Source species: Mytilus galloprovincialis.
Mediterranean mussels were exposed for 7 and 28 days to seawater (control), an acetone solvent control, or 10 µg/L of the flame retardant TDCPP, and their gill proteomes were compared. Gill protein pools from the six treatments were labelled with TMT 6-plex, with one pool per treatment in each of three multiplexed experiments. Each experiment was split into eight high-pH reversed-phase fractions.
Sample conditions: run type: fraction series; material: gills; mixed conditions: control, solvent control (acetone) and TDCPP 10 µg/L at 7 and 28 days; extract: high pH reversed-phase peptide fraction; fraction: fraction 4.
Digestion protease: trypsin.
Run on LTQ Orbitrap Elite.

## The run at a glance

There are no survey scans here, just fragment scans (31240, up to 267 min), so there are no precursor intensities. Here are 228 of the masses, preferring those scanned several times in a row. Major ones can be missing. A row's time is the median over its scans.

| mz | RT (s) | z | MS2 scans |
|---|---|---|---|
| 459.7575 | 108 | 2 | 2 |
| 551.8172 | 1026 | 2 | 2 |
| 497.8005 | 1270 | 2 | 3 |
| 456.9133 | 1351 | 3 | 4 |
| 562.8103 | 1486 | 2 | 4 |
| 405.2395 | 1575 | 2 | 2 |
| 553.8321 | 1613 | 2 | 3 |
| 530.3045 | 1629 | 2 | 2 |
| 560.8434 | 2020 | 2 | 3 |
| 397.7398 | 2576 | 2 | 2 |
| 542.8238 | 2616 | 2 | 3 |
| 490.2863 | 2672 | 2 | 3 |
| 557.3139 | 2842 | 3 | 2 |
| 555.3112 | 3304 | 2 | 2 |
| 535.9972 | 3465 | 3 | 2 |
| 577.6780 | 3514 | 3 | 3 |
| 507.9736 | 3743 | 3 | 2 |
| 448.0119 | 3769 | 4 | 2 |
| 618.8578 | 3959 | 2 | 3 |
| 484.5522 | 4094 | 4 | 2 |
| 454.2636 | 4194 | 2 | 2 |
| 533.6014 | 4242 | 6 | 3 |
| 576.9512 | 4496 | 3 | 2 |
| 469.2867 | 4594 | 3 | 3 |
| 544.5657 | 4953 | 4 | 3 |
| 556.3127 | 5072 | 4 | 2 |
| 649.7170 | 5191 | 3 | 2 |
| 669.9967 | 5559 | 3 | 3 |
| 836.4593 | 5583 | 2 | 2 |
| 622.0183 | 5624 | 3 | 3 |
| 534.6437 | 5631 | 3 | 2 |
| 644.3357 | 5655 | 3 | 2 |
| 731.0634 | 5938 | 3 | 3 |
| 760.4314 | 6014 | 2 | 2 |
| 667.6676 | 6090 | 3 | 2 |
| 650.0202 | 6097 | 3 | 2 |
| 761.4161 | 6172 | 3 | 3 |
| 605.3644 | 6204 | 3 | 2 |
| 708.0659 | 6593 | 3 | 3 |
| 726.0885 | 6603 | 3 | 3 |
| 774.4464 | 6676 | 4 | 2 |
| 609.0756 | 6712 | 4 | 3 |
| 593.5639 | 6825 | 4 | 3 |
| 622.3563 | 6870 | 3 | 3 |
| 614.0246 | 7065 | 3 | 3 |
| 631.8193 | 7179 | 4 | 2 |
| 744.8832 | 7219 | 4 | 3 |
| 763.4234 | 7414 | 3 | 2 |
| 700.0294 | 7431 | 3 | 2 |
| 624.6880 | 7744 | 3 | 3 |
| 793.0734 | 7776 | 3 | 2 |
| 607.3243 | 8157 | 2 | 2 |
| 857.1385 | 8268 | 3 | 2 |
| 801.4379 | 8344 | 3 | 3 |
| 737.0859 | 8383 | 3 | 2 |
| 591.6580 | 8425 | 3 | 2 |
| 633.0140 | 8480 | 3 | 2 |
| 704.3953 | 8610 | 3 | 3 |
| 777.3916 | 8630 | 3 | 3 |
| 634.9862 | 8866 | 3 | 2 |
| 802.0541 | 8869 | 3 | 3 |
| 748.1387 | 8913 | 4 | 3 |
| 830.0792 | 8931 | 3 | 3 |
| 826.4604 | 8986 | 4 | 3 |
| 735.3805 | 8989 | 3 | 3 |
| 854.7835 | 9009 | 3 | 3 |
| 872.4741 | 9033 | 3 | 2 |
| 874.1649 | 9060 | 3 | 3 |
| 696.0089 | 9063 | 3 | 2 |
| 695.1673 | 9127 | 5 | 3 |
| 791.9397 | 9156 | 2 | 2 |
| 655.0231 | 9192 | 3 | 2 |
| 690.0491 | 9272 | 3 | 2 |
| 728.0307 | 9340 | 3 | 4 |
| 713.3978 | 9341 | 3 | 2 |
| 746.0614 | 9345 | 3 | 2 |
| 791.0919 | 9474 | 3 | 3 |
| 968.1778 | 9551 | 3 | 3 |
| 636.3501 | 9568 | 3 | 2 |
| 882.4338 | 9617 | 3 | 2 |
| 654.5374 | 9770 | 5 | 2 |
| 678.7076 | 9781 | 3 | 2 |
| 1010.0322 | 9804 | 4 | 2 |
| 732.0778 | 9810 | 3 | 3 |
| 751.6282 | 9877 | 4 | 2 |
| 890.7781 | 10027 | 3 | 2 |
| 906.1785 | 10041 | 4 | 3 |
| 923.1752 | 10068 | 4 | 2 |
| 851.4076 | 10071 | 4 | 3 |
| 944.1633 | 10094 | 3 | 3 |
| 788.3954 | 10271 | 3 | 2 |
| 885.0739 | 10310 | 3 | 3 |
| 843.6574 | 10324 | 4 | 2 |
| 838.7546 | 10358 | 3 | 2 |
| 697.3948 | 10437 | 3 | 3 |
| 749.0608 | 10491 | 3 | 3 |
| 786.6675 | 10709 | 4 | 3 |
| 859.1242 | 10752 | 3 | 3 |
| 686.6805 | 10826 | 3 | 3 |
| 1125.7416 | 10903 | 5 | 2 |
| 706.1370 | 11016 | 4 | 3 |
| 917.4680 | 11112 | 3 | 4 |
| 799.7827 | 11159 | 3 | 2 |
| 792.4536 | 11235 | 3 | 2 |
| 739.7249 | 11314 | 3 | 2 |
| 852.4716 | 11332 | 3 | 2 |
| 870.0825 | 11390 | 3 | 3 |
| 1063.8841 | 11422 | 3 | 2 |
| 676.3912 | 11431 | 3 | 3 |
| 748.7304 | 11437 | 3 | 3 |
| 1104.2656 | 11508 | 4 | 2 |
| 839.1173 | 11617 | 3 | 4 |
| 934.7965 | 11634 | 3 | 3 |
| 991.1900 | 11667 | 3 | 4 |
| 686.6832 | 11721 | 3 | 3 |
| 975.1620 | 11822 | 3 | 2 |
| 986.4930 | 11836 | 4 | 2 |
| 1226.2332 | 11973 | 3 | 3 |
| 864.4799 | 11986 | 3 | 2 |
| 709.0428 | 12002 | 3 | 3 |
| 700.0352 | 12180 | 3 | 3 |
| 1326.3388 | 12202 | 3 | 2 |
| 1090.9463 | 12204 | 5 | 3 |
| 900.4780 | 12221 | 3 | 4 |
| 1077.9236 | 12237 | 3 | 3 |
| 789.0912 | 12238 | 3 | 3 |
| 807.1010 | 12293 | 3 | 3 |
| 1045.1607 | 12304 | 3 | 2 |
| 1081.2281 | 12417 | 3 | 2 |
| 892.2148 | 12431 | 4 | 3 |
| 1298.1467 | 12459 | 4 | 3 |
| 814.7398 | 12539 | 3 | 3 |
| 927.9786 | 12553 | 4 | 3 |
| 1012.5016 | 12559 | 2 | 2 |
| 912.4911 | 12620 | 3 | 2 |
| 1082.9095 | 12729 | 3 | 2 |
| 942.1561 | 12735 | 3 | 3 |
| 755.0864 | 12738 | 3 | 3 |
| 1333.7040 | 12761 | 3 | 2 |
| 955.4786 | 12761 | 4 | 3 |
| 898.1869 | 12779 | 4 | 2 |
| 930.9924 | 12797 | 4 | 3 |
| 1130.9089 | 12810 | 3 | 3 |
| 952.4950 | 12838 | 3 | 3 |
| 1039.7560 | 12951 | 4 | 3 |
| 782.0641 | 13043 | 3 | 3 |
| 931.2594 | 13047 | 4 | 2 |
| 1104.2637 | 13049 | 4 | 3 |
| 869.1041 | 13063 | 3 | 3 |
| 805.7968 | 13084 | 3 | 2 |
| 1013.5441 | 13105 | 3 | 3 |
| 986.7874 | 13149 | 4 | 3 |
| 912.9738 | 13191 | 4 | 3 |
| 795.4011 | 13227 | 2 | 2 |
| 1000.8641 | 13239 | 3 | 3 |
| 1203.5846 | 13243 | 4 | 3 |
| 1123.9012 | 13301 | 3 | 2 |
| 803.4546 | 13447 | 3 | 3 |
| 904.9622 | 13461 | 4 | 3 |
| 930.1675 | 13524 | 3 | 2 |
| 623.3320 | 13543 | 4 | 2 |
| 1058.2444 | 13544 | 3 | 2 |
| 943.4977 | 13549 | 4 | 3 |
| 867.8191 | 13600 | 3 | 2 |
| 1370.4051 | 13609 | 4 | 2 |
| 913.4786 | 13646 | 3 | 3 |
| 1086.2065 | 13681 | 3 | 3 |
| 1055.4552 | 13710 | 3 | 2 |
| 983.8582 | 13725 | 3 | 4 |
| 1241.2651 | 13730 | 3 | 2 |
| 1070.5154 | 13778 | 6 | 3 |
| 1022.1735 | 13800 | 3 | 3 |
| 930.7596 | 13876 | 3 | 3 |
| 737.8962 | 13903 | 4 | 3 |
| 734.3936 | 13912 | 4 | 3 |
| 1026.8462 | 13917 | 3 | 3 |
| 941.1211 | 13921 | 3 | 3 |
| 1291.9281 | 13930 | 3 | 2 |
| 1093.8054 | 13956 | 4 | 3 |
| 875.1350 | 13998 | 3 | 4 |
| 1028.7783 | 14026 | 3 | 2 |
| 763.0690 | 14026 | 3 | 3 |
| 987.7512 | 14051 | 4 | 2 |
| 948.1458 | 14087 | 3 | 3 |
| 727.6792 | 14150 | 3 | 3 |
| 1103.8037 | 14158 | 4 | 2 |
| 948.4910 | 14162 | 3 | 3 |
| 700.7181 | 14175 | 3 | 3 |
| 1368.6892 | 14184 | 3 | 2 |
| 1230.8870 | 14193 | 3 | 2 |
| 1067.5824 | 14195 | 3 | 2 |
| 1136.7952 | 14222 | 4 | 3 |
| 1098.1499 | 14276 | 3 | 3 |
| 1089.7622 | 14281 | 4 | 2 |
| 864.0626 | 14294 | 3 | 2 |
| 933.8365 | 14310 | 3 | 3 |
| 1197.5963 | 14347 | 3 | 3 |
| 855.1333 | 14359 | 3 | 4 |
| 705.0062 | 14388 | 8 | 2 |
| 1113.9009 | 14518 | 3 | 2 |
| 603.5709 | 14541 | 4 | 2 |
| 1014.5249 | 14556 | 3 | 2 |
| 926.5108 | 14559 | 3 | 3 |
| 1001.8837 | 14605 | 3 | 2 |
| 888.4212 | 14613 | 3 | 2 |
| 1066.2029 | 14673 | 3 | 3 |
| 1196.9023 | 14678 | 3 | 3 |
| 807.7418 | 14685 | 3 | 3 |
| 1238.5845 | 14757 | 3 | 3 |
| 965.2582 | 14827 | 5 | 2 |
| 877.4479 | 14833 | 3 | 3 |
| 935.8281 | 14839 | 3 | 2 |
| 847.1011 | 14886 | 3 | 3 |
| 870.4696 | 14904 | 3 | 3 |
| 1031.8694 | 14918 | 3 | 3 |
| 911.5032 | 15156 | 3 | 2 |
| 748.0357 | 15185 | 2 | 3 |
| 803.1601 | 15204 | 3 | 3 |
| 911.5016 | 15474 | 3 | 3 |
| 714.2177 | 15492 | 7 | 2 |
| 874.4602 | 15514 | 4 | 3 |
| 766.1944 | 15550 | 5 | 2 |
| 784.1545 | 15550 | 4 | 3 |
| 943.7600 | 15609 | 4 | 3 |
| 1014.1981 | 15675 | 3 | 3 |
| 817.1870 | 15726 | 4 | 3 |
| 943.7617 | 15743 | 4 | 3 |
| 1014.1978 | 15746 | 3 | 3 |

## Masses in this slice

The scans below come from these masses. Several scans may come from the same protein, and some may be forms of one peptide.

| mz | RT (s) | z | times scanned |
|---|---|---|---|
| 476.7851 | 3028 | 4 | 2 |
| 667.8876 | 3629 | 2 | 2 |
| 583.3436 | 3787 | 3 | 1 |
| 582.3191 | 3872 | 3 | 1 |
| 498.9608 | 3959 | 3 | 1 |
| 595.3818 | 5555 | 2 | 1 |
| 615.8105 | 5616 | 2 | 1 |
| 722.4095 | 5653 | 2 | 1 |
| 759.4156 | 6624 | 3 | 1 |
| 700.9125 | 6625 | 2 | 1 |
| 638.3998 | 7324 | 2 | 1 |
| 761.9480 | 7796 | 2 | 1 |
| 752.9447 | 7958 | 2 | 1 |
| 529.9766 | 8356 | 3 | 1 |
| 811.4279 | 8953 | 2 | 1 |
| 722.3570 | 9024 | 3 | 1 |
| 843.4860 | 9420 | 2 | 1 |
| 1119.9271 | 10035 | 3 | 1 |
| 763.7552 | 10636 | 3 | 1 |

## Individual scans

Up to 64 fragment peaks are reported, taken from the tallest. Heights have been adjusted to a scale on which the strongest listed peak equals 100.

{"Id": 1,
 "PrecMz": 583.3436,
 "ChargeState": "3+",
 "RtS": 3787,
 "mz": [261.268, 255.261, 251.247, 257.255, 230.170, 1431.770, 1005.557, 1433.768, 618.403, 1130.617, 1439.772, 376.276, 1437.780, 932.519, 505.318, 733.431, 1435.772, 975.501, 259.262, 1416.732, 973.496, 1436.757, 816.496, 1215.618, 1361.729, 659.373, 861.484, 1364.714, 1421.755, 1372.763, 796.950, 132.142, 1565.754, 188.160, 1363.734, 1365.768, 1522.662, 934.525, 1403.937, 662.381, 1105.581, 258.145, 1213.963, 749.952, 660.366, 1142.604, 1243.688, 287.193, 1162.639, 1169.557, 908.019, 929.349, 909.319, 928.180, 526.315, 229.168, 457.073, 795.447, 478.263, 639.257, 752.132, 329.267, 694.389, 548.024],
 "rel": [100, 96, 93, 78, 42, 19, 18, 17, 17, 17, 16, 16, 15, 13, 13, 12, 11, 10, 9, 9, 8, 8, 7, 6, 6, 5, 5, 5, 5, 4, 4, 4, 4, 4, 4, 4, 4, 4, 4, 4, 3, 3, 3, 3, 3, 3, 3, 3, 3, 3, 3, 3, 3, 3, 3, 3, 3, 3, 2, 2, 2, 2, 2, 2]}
Top hit: (tmt)-GK(tmt)GDAQDIEK(tmt)
How sure: good, 90%
Protein: Chaperonin GroEL (MGAL_10B065034, A0A8B6GSX9)
Labelled peaks: 230.170 [tag ion] | 287.193 [b(1)] | 376.276 [y(1)] | 505.318 [y(2)] | 618.403 [y(3)] | 733.431 [y(4)] | 816.496 [b(4)] | 861.484 [y(5)] | 932.519 [y(6)] | 1130.617 [b(7)] | 1243.688 [b(8)] | 1372.763 [b(9)]

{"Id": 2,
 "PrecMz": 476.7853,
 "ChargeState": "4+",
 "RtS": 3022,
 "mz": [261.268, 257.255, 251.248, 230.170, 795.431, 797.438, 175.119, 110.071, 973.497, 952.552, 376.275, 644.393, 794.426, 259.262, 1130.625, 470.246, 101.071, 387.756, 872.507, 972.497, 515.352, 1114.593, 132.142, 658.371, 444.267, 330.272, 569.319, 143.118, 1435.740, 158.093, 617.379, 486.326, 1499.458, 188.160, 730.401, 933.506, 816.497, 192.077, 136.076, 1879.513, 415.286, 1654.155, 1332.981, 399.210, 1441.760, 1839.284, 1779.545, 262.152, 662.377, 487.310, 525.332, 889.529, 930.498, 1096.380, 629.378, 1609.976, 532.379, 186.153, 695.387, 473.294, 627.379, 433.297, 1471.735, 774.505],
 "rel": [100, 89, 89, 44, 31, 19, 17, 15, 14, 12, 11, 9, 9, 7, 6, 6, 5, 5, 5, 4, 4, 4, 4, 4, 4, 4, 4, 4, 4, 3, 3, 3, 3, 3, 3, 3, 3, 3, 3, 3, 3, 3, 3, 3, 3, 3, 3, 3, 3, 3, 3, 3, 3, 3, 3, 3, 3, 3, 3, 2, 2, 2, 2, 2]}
Relative to scan 1, the neutral mass is about 156.10 Da heavier. Recurring here: scan 1's b(4) and b(7). Shifted by that mass: scan 1's y(1) to 532.379 (y(2) here), y(3) to 774.505 (y(4) here), y(4) to 889.529 (y(5) here).
Top hit: (tmt)-GK(tmt)GDAQDIEK(tmt)R
How sure: good, 90%
Protein: Chaperonin GroEL (MGAL_10B065034, A0A8B6GSX9)
Labelled peaks: 101.071 [Q immonium] | 158.093 [y(1)-NH3] | 175.119 [y(1)] | 230.170 [tag ion] | 387.756 [y(4)²⁺] | 444.267 [b(5)²⁺] | 515.352 [y(2)-NH3] | 532.379 [y(2)] | 644.393 [y(3)-NH3] | 774.505 [y(4)] | 816.497 [b(4)] | 872.507 [y(5)-NH3] | 889.529 [y(5)] | 1130.625 [b(7)]

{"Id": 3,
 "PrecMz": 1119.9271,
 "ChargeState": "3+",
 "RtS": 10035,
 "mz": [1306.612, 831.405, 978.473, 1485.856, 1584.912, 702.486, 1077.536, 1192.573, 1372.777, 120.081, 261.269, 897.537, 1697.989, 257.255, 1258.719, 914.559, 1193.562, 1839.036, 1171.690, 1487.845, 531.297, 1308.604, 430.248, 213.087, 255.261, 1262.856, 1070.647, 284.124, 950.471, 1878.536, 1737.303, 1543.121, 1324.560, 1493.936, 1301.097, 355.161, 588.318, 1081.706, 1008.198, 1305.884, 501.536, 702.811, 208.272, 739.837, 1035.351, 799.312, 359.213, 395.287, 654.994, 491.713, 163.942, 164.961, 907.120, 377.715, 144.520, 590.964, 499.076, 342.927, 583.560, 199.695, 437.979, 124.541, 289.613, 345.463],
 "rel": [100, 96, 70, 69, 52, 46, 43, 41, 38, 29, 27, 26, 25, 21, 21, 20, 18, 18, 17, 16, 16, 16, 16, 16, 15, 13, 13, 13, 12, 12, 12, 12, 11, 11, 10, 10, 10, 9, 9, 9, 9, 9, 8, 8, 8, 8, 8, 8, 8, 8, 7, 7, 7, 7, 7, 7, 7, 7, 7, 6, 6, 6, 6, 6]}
Top hit: (tmt)-EATGQDFVDNPDAALVINSTGVPDIGK(tmt)R
How sure: firm, 99%
Protein: Contactin associated protein-like 2 (MGAL_10B056265, A0A8B6CA87)
Labelled peaks: 120.081 [F immonium] | 213.087 [int PD] | 284.124 [int PDA] | 355.161 [int PDAA] | 359.213 [b(1)] | 430.248 [b(2)] | 531.297 [b(3)] | 588.318 [b(4)] | 702.486 [y(4)] | 831.405 [b(6)] | 897.537 [y(6)-NH3] | 914.559 [y(6)] | 950.471 [a(7)] | 978.473 [b(7)] | 1070.647 [y(8)] | 1077.536 [b(8)] | 1171.690 [y(9)] | 1192.573 [b(9)] | 1258.719 [y(10)] | 1306.612 [b(10)] | 1372.777 [y(11)] | 1485.856 [y(12)] | 1584.912 [y(13)] | 1697.989 [y(14)]

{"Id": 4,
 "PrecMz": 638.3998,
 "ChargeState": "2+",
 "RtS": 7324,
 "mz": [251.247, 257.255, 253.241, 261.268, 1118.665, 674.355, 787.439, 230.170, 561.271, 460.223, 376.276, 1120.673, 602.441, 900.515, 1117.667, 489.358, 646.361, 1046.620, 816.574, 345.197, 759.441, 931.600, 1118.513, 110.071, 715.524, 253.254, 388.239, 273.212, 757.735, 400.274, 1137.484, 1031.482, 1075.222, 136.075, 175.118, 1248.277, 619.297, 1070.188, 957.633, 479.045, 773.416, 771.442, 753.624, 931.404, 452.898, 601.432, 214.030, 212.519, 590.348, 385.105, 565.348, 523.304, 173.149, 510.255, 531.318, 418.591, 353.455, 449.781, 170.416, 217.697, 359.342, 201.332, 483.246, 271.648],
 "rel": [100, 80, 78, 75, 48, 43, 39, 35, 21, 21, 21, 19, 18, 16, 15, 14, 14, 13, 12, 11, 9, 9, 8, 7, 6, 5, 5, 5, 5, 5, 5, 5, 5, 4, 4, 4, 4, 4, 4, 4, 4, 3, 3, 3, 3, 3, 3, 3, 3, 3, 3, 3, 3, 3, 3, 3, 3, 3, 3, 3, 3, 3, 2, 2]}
Top hit: (tmt)-DDTLLIK(tmt)
How sure: firm, 99%
Protein: Chaperonin GroEL (MGAL_10B065034, A0A8B6GSX9)
Labelled peaks: 230.170 [tag ion] | 345.197 [b(1)] | 376.276 [y(1)] | 400.274 [y(5)-NH3²⁺] | 460.223 [b(2)] | 489.358 [y(2)] | 561.271 [b(3)] | 602.441 [y(3)] | 646.361 [a(4)] | 674.355 [b(4)] | 715.524 [y(4)] | 759.441 [a(5)] | 787.439 [b(5)] | 816.574 [y(5)] | 900.515 [b(6)] | 931.600 [y(6)]

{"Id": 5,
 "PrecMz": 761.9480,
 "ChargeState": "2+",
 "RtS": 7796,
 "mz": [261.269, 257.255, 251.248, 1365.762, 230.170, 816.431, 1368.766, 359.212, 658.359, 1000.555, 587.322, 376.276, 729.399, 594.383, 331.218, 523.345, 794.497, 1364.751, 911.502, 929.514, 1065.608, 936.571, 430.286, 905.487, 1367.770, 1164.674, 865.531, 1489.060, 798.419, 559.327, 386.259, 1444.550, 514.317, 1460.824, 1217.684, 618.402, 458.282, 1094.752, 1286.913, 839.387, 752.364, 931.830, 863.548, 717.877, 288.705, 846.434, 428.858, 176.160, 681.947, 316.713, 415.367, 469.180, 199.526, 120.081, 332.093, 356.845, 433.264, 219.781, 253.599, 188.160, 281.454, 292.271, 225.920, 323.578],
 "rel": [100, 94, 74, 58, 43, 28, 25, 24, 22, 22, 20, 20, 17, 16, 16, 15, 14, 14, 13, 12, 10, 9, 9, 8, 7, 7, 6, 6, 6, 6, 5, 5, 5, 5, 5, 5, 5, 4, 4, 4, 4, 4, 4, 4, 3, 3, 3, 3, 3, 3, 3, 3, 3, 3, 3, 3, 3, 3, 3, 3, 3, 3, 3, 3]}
Top hit: (tmt)-EVEAASLAFK(tmt)
How sure: firm, 99%
Protein: Glucosidase 2 subunit beta (MGAL_10B008376, A0A8B6BHJ8)
Labelled peaks: 120.081 [F immonium] | 230.170 [tag ion] | 331.218 [a(1)] | 359.212 [b(1)] | 376.276 [y(1)] | 430.286 [a(2)] | 433.264 [y(6)²⁺] | 458.282 [b(2)] | 523.345 [y(2)] | 559.327 [a(3)] | 587.322 [b(3)] | 594.383 [y(3)] | 658.359 [b(4)] | 729.399 [b(5)] | 794.497 [y(5)] | 798.419 [b(6)-H2O] | 816.431 [b(6)] | 865.531 [y(6)] | 911.502 [b(7)-H2O] | 929.514 [b(7)] | 936.571 [y(7)] | 1000.555 [b(8)] | 1065.608 [y(8)] | 1164.674 [y(9)]

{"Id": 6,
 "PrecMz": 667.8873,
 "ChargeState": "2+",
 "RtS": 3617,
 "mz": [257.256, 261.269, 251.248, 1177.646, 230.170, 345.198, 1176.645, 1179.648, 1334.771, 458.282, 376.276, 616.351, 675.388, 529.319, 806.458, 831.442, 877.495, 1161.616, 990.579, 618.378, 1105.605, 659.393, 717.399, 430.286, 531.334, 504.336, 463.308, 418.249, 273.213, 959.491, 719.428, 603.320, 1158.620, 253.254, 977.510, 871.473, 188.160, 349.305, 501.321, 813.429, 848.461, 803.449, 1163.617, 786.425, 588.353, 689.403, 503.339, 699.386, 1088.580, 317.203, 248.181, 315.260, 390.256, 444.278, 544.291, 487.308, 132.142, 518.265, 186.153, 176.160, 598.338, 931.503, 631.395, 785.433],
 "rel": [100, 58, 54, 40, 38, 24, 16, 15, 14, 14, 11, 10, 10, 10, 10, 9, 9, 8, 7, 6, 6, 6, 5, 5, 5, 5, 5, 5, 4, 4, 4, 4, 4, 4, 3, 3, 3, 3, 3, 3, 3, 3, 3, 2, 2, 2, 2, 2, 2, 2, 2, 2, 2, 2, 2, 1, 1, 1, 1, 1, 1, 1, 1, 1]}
Top hit: (tmt)-DLASTNQK(tmt)
How sure: firm, 99%
Protein: Protocadherin Fat 4 (MGAL_10B040811, A0A8B6CNR6)
Labelled peaks: 230.170 [tag ion] | 317.203 [a(1)] | 345.198 [b(1)] | 376.276 [y(1)] | 430.286 [a(2)] | 458.282 [b(2)] | 487.308 [y(2)-NH3] | 501.321 [a(3)] | 504.336 [y(2)] | 529.319 [b(3)] | 588.353 [a(4)] | 598.338 [b(4)-H2O] | 616.351 [b(4)] | 618.378 [y(3)] | 689.403 [a(5)] | 699.386 [b(5)-H2O] | 717.399 [b(5)] | 719.428 [y(4)] | 803.449 [a(6)] | 806.458 [y(5)] | 813.429 [b(6)-H2O] | 831.442 [b(6)] | 877.495 [y(6)] | 990.579 [y(7)] | 1334.771 [precursor]

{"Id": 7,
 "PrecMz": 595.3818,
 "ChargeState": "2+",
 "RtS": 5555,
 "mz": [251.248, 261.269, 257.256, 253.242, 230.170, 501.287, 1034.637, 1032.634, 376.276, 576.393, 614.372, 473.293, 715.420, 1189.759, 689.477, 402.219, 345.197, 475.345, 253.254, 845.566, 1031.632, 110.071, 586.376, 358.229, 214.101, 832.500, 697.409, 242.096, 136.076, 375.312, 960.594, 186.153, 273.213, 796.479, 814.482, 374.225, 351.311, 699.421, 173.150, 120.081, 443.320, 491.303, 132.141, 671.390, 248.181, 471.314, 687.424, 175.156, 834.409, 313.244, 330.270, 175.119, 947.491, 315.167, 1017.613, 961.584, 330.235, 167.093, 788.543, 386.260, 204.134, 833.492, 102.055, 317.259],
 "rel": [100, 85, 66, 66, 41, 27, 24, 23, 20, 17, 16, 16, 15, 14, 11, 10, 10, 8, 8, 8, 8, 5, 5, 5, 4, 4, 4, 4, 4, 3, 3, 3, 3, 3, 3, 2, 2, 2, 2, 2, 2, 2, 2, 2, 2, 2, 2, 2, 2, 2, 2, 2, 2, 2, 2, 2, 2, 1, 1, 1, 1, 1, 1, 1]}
Top hit: (tmt)-DGVITVK(tmt)
How sure: firm, 99%
Protein: Chaperonin GroEL (MGAL_10B065034, A0A8B6GSX9)
Labelled peaks: 230.170 [tag ion] | 345.197 [b(1)] | 374.225 [a(2)] | 376.276 [y(1)] | 386.260 [y(5)-NH3²⁺] | 402.219 [b(2)] | 473.293 [a(3)] | 475.345 [y(2)] | 501.287 [b(3)] | 576.393 [y(3)] | 586.376 [precursor-H2O²⁺] | 614.372 [b(4)] | 687.424 [a(5)] | 689.477 [y(4)] | 697.409 [b(5)-H2O] | 715.420 [b(5)] | 788.543 [y(5)] | 796.479 [b(6)-H2O] | 814.482 [b(6)] | 845.566 [y(6)] | 1189.759 [precursor]

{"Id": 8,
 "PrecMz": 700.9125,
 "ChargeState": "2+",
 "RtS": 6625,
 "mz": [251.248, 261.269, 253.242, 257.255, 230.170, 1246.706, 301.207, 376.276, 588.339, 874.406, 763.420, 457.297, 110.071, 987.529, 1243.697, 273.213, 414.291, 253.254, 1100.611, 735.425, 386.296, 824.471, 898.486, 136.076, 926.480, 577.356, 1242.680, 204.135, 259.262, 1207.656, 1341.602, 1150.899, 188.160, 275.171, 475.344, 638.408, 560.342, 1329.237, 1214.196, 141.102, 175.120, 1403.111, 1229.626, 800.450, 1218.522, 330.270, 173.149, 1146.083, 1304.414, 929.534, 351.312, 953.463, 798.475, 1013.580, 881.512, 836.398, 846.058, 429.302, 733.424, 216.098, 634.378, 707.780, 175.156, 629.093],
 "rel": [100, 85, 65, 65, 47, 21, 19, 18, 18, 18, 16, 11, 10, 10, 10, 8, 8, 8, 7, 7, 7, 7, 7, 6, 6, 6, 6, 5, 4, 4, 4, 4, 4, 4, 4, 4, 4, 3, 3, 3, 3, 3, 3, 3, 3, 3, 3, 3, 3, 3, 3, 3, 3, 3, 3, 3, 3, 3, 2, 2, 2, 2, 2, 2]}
Top hit: (tmt)-AIYGEYVK(tmt)
How sure: firm, 99%
Protein: Annexin (MGAL_10B030904, A0A8B6CGX2)
Labelled peaks: 136.076 [Y immonium] | 230.170 [tag ion] | 273.213 [a(1)] | 301.207 [b(1)] | 376.276 [y(1)] | 386.296 [a(2)] | 414.291 [b(2)] | 475.344 [y(2)] | 577.356 [b(3)] | 634.378 [b(4)] | 638.408 [y(3)] | 735.425 [a(5)] | 763.420 [b(5)] | 824.471 [y(5)] | 898.486 [a(6)] | 926.480 [b(6)] | 987.529 [y(6)] | 1100.611 [y(7)]

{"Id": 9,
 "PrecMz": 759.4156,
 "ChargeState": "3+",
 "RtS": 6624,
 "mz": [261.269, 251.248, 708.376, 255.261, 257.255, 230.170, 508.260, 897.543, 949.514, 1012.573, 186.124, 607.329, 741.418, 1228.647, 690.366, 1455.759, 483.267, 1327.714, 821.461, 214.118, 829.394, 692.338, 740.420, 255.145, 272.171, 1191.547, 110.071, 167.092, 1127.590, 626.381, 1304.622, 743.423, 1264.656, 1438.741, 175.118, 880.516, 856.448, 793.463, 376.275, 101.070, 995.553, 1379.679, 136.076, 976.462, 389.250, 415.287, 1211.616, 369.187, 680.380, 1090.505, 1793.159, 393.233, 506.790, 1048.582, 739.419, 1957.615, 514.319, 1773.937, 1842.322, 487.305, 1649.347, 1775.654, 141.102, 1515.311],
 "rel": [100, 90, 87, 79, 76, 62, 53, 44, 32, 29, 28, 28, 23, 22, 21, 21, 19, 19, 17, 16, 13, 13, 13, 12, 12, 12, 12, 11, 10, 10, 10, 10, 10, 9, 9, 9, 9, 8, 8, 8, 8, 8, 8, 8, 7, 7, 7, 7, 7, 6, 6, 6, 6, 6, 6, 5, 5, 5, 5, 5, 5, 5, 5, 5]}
Top hit: (tmt)-YDVTIQVTDN(deam)GK(tmt)PNPR
How sure: firm, 99%
Protein: Protocadherin Fat 4 (MGAL_10B040811, A0A8B6CNR6)
Labelled peaks: 101.070 [Q immonium] | 136.076 [Y immonium] | 175.118 [y(1)] | 230.170 [tag ion] | 255.145 [y(2)-NH3] | 272.171 [y(2)] | 369.187 [y(3)-NH3] | 393.233 [b(1)] | 415.287 [int GK(tmt)] | 483.267 [y(4)] | 506.790 [y(7)²⁺] | 508.260 [b(2)] | 607.329 [b(3)] | 626.381 [int GK(tmt)PN] | 680.380 [a(4)] | 690.366 [b(4)-H2O] | 708.376 [b(4)] | 793.463 [a(5)] | 821.461 [b(5)] | 880.516 [y(6)-NH3] | 897.543 [y(6)] | 949.514 [b(6)] | 995.553 [y(7)-NH3] | 1012.573 [y(7)] | 1048.582 [b(7)] | 1127.590 [y(8)] | 1211.616 [y(9)-NH3] | 1228.647 [y(9)] | 1264.656 [b(9)] | 1327.714 [y(10)] | 1379.679 [b(10)] | 1438.741 [y(11)-NH3] | 1455.759 [y(11)]

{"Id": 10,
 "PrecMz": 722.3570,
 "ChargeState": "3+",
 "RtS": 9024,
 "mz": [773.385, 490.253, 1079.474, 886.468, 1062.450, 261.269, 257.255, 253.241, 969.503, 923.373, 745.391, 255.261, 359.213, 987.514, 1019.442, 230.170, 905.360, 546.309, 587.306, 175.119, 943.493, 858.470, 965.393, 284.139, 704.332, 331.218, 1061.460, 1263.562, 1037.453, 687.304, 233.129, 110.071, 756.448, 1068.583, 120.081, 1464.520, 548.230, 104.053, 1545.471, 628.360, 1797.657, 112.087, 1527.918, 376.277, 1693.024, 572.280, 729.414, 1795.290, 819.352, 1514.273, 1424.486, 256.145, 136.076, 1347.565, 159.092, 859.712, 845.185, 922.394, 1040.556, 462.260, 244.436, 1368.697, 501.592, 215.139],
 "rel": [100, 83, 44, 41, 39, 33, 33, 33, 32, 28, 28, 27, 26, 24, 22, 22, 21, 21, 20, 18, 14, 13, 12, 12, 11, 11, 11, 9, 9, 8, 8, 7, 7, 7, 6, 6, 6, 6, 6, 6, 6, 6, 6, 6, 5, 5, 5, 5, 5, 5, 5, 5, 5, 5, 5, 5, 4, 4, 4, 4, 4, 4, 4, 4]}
Top hit: (tmt)-EMPWLTVPYDDEERR
How sure: firm, 99%
Protein: protein-disulfide reductase (MGAL_10B069306, A0A8B6C4N8)
Labelled peaks: 104.053 [M immonium] | 112.087 [R-NH3 immonium] | 136.076 [Y immonium] | 159.092 [W immonium] | 175.119 [y(1)] | 215.139 [int LT] | 230.170 [tag ion] | 256.145 [int PW-CO] | 284.139 [int PW] | 331.218 [y(2)] | 359.213 [b(1)] | 462.260 [a(2)] | 490.253 [b(2)] | 572.280 [y(4)-NH3] | 587.306 [b(3)] | 687.304 [y(5)-NH3] | 704.332 [y(5)] | 745.391 [a(4)] | 773.385 [b(4)] | 819.352 [y(6)] | 858.470 [a(5)] | 886.468 [b(5)] | 965.393 [y(7)-NH3] | 969.503 [b(6)-H2O] | 987.514 [b(6)] | 1061.460 [y(8)-H2O] | 1062.450 [y(8)-NH3] | 1068.583 [b(7)-H2O] | 1079.474 [y(8)]

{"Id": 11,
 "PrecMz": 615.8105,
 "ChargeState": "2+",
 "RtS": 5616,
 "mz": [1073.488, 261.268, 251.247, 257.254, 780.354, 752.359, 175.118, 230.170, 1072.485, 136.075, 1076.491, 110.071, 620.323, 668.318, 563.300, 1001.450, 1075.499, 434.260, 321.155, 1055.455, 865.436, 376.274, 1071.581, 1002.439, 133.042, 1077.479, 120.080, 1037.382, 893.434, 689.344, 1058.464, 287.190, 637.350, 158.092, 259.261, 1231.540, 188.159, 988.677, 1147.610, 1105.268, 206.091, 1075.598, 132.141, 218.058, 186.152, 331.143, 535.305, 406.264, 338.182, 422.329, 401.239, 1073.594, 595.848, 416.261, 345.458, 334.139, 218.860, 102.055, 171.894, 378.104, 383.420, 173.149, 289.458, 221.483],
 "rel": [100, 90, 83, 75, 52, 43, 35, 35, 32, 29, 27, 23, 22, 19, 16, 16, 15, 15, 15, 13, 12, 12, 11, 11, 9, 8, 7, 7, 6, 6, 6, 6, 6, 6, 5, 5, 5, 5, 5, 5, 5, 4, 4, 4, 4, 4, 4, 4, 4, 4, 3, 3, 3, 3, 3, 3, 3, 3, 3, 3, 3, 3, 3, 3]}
Top hit: (tmt)-GFEGC(cam)IYR
How sure: firm, 99%
Protein: Contactin associated protein-like 2 (MGAL_10B056265, A0A8B6CA87)
Labelled peaks: 102.055 [E immonium] | 120.080 [F immonium] | 133.042 [C(cam) immonium] | 136.075 [Y immonium] | 158.092 [y(1)-NH3] | 175.118 [y(1)] | 230.170 [tag ion] | 287.190 [b(1)] | 321.155 [y(2)-NH3] | 331.143 [int GC(cam)I] | 334.139 [int FEG] | 338.182 [y(2)] | 406.264 [a(2)] | 434.260 [b(2)] | 535.305 [a(3)] | 563.300 [b(3)] | 620.323 [b(4)] | 668.318 [y(5)] | 752.359 [a(5)] | 780.354 [b(5)] | 865.436 [a(6)] | 893.434 [b(6)]

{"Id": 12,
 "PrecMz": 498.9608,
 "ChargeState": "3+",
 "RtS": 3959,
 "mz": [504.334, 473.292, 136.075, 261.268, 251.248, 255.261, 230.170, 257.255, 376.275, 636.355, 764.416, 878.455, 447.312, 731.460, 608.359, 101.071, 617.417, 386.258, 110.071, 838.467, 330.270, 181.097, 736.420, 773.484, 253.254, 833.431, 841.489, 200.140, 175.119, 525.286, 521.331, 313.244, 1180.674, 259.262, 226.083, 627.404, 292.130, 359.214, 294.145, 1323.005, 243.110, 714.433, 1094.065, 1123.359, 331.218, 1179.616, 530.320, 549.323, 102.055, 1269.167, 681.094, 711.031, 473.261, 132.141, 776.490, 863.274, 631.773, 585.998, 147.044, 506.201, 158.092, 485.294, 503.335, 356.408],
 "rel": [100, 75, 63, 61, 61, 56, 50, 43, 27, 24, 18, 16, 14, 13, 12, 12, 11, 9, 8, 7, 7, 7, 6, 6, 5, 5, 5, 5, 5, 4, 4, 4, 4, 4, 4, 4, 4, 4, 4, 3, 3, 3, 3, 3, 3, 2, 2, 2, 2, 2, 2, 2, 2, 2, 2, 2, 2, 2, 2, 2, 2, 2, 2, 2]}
Top hit: DK(tmt)YQNIGAK(tmt)
How sure: firm, 99%
Protein: Chaperonin GroEL (MGAL_10B065034, A0A8B6GSX9)
Labelled peaks: 101.071 [Q immonium] | 136.075 [Y immonium] | 230.170 [tag ion] | 243.110 [int QN] | 292.130 [int YQ] | 376.275 [y(1)] | 447.312 [y(2)] | 473.292 [b(2)] | 504.334 [y(3)] | 521.331 [int K(tmt)Y] | 608.359 [a(3)] | 617.417 [y(4)] | 636.355 [b(3)] | 714.433 [y(5)-NH3] | 731.460 [y(5)] | 736.420 [a(4)] | 764.416 [b(4)] | 878.455 [b(5)]

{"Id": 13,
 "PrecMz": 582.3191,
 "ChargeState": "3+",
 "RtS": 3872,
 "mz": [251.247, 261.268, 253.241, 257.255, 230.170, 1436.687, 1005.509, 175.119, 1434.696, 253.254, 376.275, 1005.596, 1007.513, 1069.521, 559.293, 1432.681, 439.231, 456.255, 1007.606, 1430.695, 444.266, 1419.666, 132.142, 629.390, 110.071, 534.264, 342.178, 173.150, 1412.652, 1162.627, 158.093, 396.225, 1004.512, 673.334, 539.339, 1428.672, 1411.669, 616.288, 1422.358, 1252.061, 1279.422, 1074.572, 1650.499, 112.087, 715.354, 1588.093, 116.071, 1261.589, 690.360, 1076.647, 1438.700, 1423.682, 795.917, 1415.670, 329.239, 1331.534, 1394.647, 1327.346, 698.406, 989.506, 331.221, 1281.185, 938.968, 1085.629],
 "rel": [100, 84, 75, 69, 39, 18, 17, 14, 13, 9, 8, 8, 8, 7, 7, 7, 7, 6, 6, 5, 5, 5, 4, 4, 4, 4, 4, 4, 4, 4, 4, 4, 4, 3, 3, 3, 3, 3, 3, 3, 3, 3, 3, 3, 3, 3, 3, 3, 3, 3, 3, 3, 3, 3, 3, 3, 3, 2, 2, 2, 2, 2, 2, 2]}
Top hit: (tmt)-VDDNK(tmt)VC(cam)PPSR
How sure: good, 90%
Protein: Complex I-49kD (MGAL_10B067506, A0A8B6F6I0)
Labelled peaks: 112.087 [R-NH3 immonium] | 158.093 [y(1)-NH3] | 175.119 [y(1)] | 230.170 [tag ion] | 329.239 [b(1)] | 342.178 [y(3)-NH3] | 396.225 [y(8)³⁺] | 439.231 [y(4)-NH3] | 444.266 [b(2)] | 456.255 [y(4)] | 559.293 [b(3)] | 616.288 [y(5)] | 673.334 [b(4)] | 715.354 [y(6)]

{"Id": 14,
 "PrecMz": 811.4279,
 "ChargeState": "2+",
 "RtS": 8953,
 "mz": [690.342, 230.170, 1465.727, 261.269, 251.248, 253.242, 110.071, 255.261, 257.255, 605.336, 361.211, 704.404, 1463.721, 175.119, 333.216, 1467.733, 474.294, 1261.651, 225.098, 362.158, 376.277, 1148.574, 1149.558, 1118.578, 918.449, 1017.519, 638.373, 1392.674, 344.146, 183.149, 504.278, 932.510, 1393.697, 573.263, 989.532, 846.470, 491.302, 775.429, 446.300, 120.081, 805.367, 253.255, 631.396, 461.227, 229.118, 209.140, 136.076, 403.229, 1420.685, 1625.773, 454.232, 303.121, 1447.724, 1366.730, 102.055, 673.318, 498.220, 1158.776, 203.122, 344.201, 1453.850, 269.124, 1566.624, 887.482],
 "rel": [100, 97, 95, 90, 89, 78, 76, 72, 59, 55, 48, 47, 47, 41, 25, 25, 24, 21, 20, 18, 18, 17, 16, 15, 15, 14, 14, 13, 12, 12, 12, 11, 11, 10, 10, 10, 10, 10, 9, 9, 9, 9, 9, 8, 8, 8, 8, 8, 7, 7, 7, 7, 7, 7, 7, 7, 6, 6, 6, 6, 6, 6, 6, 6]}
Top hit: (tmt)-MIMVLDGETVER
How sure: firm, 99%
Protein: Complex I-49kD (MGAL_10B067506, A0A8B6F6I0)
Labelled peaks: 102.055 [E immonium] | 175.119 [y(1)] | 230.170 [tag ion] | 333.216 [a(1)] | 344.201 [int IMV] | 361.211 [b(1)] | 403.229 [y(3)] | 446.300 [a(2)] | 474.294 [b(2)] | 504.278 [y(4)] | 605.336 [b(3)] | 673.318 [y(6)-NH3] | 690.342 [y(6)] | 704.404 [b(4)] | 805.367 [y(7)] | 918.449 [y(8)] | 932.510 [b(6)] | 989.532 [b(7)] | 1017.519 [y(9)] | 1118.578 [b(8)] | 1261.651 [y(11)] | 1447.724 [b(11)]

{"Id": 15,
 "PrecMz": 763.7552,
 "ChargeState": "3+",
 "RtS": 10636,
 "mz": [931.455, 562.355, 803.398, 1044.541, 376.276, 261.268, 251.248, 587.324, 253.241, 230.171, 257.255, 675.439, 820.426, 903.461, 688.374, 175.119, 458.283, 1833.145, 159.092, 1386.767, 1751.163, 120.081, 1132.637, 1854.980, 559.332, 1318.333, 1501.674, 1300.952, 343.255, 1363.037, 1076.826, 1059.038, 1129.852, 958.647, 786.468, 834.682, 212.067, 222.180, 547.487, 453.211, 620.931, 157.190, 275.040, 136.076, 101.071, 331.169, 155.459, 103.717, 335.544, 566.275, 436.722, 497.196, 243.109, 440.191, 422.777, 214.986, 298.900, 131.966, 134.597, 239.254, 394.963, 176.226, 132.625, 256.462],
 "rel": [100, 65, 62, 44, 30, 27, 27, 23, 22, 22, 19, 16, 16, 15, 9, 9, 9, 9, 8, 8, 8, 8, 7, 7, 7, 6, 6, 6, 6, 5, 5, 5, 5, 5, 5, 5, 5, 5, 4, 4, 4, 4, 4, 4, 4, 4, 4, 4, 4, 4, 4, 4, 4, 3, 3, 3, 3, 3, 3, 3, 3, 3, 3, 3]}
Top hit: (tmt)-IDETDQLLTNNQIWK(tmt)
How sure: firm, 99%
Protein: Complex I-49kD (MGAL_10B067506, A0A8B6F6I0)
Labelled peaks: 101.071 [Q immonium] | 159.092 [W immonium] | 230.171 [tag ion] | 243.109 [int NQ] | 343.255 [b(1)] | 376.276 [y(1)] | 458.283 [b(2)] | 559.332 [a(3)] | 562.355 [y(2)] | 587.324 [b(3)] | 675.439 [y(3)] | 688.374 [b(4)] | 786.468 [y(4)-NH3] | 803.398 [b(5)] | 903.461 [a(6)] | 931.455 [b(6)] | 1044.541 [b(7)] | 1132.637 [y(7)]

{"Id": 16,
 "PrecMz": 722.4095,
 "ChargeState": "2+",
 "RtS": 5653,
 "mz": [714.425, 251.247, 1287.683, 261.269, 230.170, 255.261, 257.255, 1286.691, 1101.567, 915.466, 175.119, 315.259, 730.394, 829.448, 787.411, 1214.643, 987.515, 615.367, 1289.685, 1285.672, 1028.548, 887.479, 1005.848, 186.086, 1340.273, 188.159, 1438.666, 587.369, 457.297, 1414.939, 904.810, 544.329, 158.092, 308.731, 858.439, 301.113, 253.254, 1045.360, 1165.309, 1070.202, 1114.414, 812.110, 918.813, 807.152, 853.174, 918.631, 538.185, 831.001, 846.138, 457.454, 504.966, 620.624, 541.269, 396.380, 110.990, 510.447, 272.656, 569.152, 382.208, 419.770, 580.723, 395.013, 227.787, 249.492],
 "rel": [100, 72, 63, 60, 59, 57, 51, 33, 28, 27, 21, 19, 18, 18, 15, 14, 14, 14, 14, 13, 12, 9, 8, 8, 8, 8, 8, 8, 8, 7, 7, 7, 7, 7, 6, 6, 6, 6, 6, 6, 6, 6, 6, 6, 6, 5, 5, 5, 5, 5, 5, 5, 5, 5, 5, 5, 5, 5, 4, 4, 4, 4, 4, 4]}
Top hit: (tmt)-INSAN(deam)GQIQIR
How sure: firm, 99%
Protein: Protocadherin Fat 4 (MGAL_10B040811, A0A8B6CNR6)
Labelled peaks: 158.092 [y(1)-NH3] | 175.119 [y(1)] | 230.170 [tag ion] | 301.113 [int N(deam)GQ] | 315.259 [a(1)] | 457.297 [b(2)] | 544.329 [b(3)] | 587.369 [a(4)] | 615.367 [b(4)] | 714.425 [y(6)] | 730.394 [b(5)] | 787.411 [b(6)] | 829.448 [y(7)] | 887.479 [a(7)] | 915.466 [b(7)] | 987.515 [y(9)] | 1028.548 [b(8)] | 1101.567 [y(10)]

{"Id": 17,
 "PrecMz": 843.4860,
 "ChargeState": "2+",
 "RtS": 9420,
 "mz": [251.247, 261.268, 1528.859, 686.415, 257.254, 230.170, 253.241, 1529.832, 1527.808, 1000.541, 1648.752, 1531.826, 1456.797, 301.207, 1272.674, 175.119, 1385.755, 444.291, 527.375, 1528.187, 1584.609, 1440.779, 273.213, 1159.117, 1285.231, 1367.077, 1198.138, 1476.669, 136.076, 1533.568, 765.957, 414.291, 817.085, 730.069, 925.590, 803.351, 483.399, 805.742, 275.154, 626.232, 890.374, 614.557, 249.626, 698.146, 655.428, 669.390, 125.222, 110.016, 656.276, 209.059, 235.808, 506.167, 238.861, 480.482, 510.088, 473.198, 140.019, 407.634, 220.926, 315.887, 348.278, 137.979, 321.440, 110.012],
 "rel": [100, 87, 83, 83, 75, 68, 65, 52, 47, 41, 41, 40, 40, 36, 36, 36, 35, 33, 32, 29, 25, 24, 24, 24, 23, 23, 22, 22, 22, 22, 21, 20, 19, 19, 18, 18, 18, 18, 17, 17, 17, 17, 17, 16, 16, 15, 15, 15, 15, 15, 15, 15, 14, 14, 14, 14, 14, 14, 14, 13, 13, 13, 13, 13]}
Top hit: (tmt)-ALLQTEDLEGVIR
How sure: good, 90%
Protein: Centrosomal protein of 70 kDa (MGAL_10B085899, A0A8B6E6F1)
Labelled peaks: 175.119 [y(1)] | 230.170 [tag ion] | 273.213 [a(1)] | 301.207 [b(1)] | 414.291 [b(2)] | 444.291 [y(4)] | 527.375 [b(3)] | 655.428 [b(4)] | 669.390 [y(6)-NH3] | 686.415 [y(6)] | 1000.541 [b(7)] | 1272.674 [y(11)] | 1385.755 [y(12)]

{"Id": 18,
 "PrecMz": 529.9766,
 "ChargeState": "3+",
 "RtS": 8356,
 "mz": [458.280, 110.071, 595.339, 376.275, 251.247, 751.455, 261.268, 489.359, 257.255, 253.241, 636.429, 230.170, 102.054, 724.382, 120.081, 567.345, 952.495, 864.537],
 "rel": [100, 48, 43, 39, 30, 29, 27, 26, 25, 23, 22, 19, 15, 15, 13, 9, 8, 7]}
Top hit: (tmt)-LDHELDFIK(tmt)
How sure: firm, 99%
Protein: Nuclear pore complex protein Nup62 (MGAL_10B093060, A0A8B6BKB3)
Labelled peaks: 102.054 [E immonium] | 110.071 [H immonium] | 120.081 [F immonium] | 230.170 [tag ion] | 376.275 [y(1)] | 458.280 [b(2)] | 489.359 [y(2)] | 567.345 [a(3)] | 595.339 [b(3)] | 636.429 [y(3)] | 724.382 [b(4)] | 751.455 [y(4)] | 864.537 [y(5)] | 952.495 [b(6)]

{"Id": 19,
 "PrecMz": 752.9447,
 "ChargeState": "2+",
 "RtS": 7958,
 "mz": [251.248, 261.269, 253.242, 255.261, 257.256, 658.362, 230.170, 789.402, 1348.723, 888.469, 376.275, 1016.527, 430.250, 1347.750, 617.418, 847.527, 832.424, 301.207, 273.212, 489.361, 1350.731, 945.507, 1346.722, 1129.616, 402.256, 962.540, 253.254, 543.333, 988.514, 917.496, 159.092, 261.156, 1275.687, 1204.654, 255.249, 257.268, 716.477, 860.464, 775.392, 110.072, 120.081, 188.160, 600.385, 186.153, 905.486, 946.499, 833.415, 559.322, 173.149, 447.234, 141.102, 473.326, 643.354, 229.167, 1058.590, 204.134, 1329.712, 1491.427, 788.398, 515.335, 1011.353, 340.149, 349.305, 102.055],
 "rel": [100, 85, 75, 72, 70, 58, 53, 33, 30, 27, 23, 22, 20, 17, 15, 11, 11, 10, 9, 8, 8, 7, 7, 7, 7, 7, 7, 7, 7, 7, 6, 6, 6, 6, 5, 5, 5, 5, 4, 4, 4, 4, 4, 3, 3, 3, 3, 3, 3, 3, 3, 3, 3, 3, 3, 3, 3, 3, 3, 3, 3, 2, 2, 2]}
Top hit: (tmt)-AEIDMVQIK(tmt)
How sure: firm, 99%
Protein: Annexin (MGAL_10B030904, A0A8B6CGX2)
Labelled peaks: 102.055 [E immonium] | 230.170 [tag ion] | 273.212 [a(1)] | 301.207 [b(1)] | 376.275 [y(1)] | 402.256 [a(2)] | 430.250 [b(2)] | 489.361 [y(2)] | 515.335 [a(3)] | 543.333 [b(3)] | 617.418 [y(3)] | 658.362 [b(4)] | 789.402 [b(5)] | 847.527 [y(5)] | 888.469 [b(6)] | 1016.527 [b(7)] | 1129.616 [b(8)]

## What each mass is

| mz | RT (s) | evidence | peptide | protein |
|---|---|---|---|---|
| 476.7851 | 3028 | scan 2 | (tmt)-GK(tmt)GDAQDIEK(tmt)R | Chaperonin GroEL (A0A8B6GSX9) |
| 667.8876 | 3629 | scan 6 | (tmt)-DLASTNQK(tmt) | Protocadherin Fat 4 (A0A8B6CNR6) |
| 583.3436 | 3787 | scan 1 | (tmt)-GK(tmt)GDAQDIEK(tmt) | Chaperonin GroEL (A0A8B6GSX9) |
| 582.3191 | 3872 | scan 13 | (tmt)-VDDNK(tmt)VC(cam)PPSR | Complex I-49kD (A0A8B6F6I0) |
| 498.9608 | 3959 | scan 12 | DK(tmt)YQNIGAK(tmt) | Chaperonin GroEL (A0A8B6GSX9) |
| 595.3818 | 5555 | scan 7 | (tmt)-DGVITVK(tmt) | Chaperonin GroEL (A0A8B6GSX9) |
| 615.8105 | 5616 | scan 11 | (tmt)-GFEGC(cam)IYR | Contactin associated protein-like 2 (A0A8B6CA87) |
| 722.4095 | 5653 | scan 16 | (tmt)-INSAN(deam)GQIQIR | Protocadherin Fat 4 (A0A8B6CNR6) |
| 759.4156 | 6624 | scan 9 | (tmt)-YDVTIQVTDN(deam)GK(tmt)PNPR | Protocadherin Fat 4 (A0A8B6CNR6) |
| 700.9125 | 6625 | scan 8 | (tmt)-AIYGEYVK(tmt) | Annexin (A0A8B6CGX2) |
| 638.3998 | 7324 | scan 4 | (tmt)-DDTLLIK(tmt) | Chaperonin GroEL (A0A8B6GSX9) |
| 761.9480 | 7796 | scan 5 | (tmt)-EVEAASLAFK(tmt) | Glucosidase 2 subunit beta (A0A8B6BHJ8) |
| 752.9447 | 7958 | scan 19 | (tmt)-AEIDMVQIK(tmt) | Annexin (A0A8B6CGX2) |
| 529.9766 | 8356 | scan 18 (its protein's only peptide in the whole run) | (tmt)-LDHELDFIK(tmt) | Nuclear pore complex protein Nup62 (A0A8B6BKB3) (rests on one peptide) |
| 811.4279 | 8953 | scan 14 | (tmt)-MIMVLDGETVER | Complex I-49kD (A0A8B6F6I0) |
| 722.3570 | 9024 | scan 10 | (tmt)-EMPWLTVPYDDEERR | protein-disulfide reductase (A0A8B6C4N8) |
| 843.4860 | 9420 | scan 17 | (tmt)-ALLQTEDLEGVIR | Centrosomal protein of 70 kDa (A0A8B6E6F1) |
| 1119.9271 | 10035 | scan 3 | (tmt)-EATGQDFVDNPDAALVINSTGVPDIGK(tmt)R | Contactin associated protein-like 2 (A0A8B6CA87) |
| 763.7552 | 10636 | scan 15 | (tmt)-IDETDQLLTNNQIWK(tmt) | Complex I-49kD (A0A8B6F6I0) |

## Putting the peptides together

- Scans 1, 2, 4, 7 and 12: 5 peptides of Chaperonin GroEL (MGAL_10B065034, A0A8B6GSX9). These scans cover residues 86-94, 194-200 and 351-368 of its 541 residues.
- Scans 3 and 11: 2 peptides of Contactin associated protein-like 2 (MGAL_10B056265, A0A8B6CA87). These scans cover residues 240-247 and 354-381 of its 386 residues.
- Scans 6, 9 and 16: 3 peptides of Protocadherin Fat 4 (MGAL_10B040811, A0A8B6CNR6). These scans cover residues 1291-1298, 1924-1939 and 2009-2019 of its 3440 residues.
- Scans 8 and 19: 2 peptides of Annexin (MGAL_10B030904, A0A8B6CGX2). These scans cover residues 122-129 and 191-199 of its 233 residues.
- Scans 13, 14 and 15: 3 peptides of Complex I-49kD (MGAL_10B067506, A0A8B6F6I0). These scans cover residues 103-114, 261-275 and 364-374 of its 469 residues.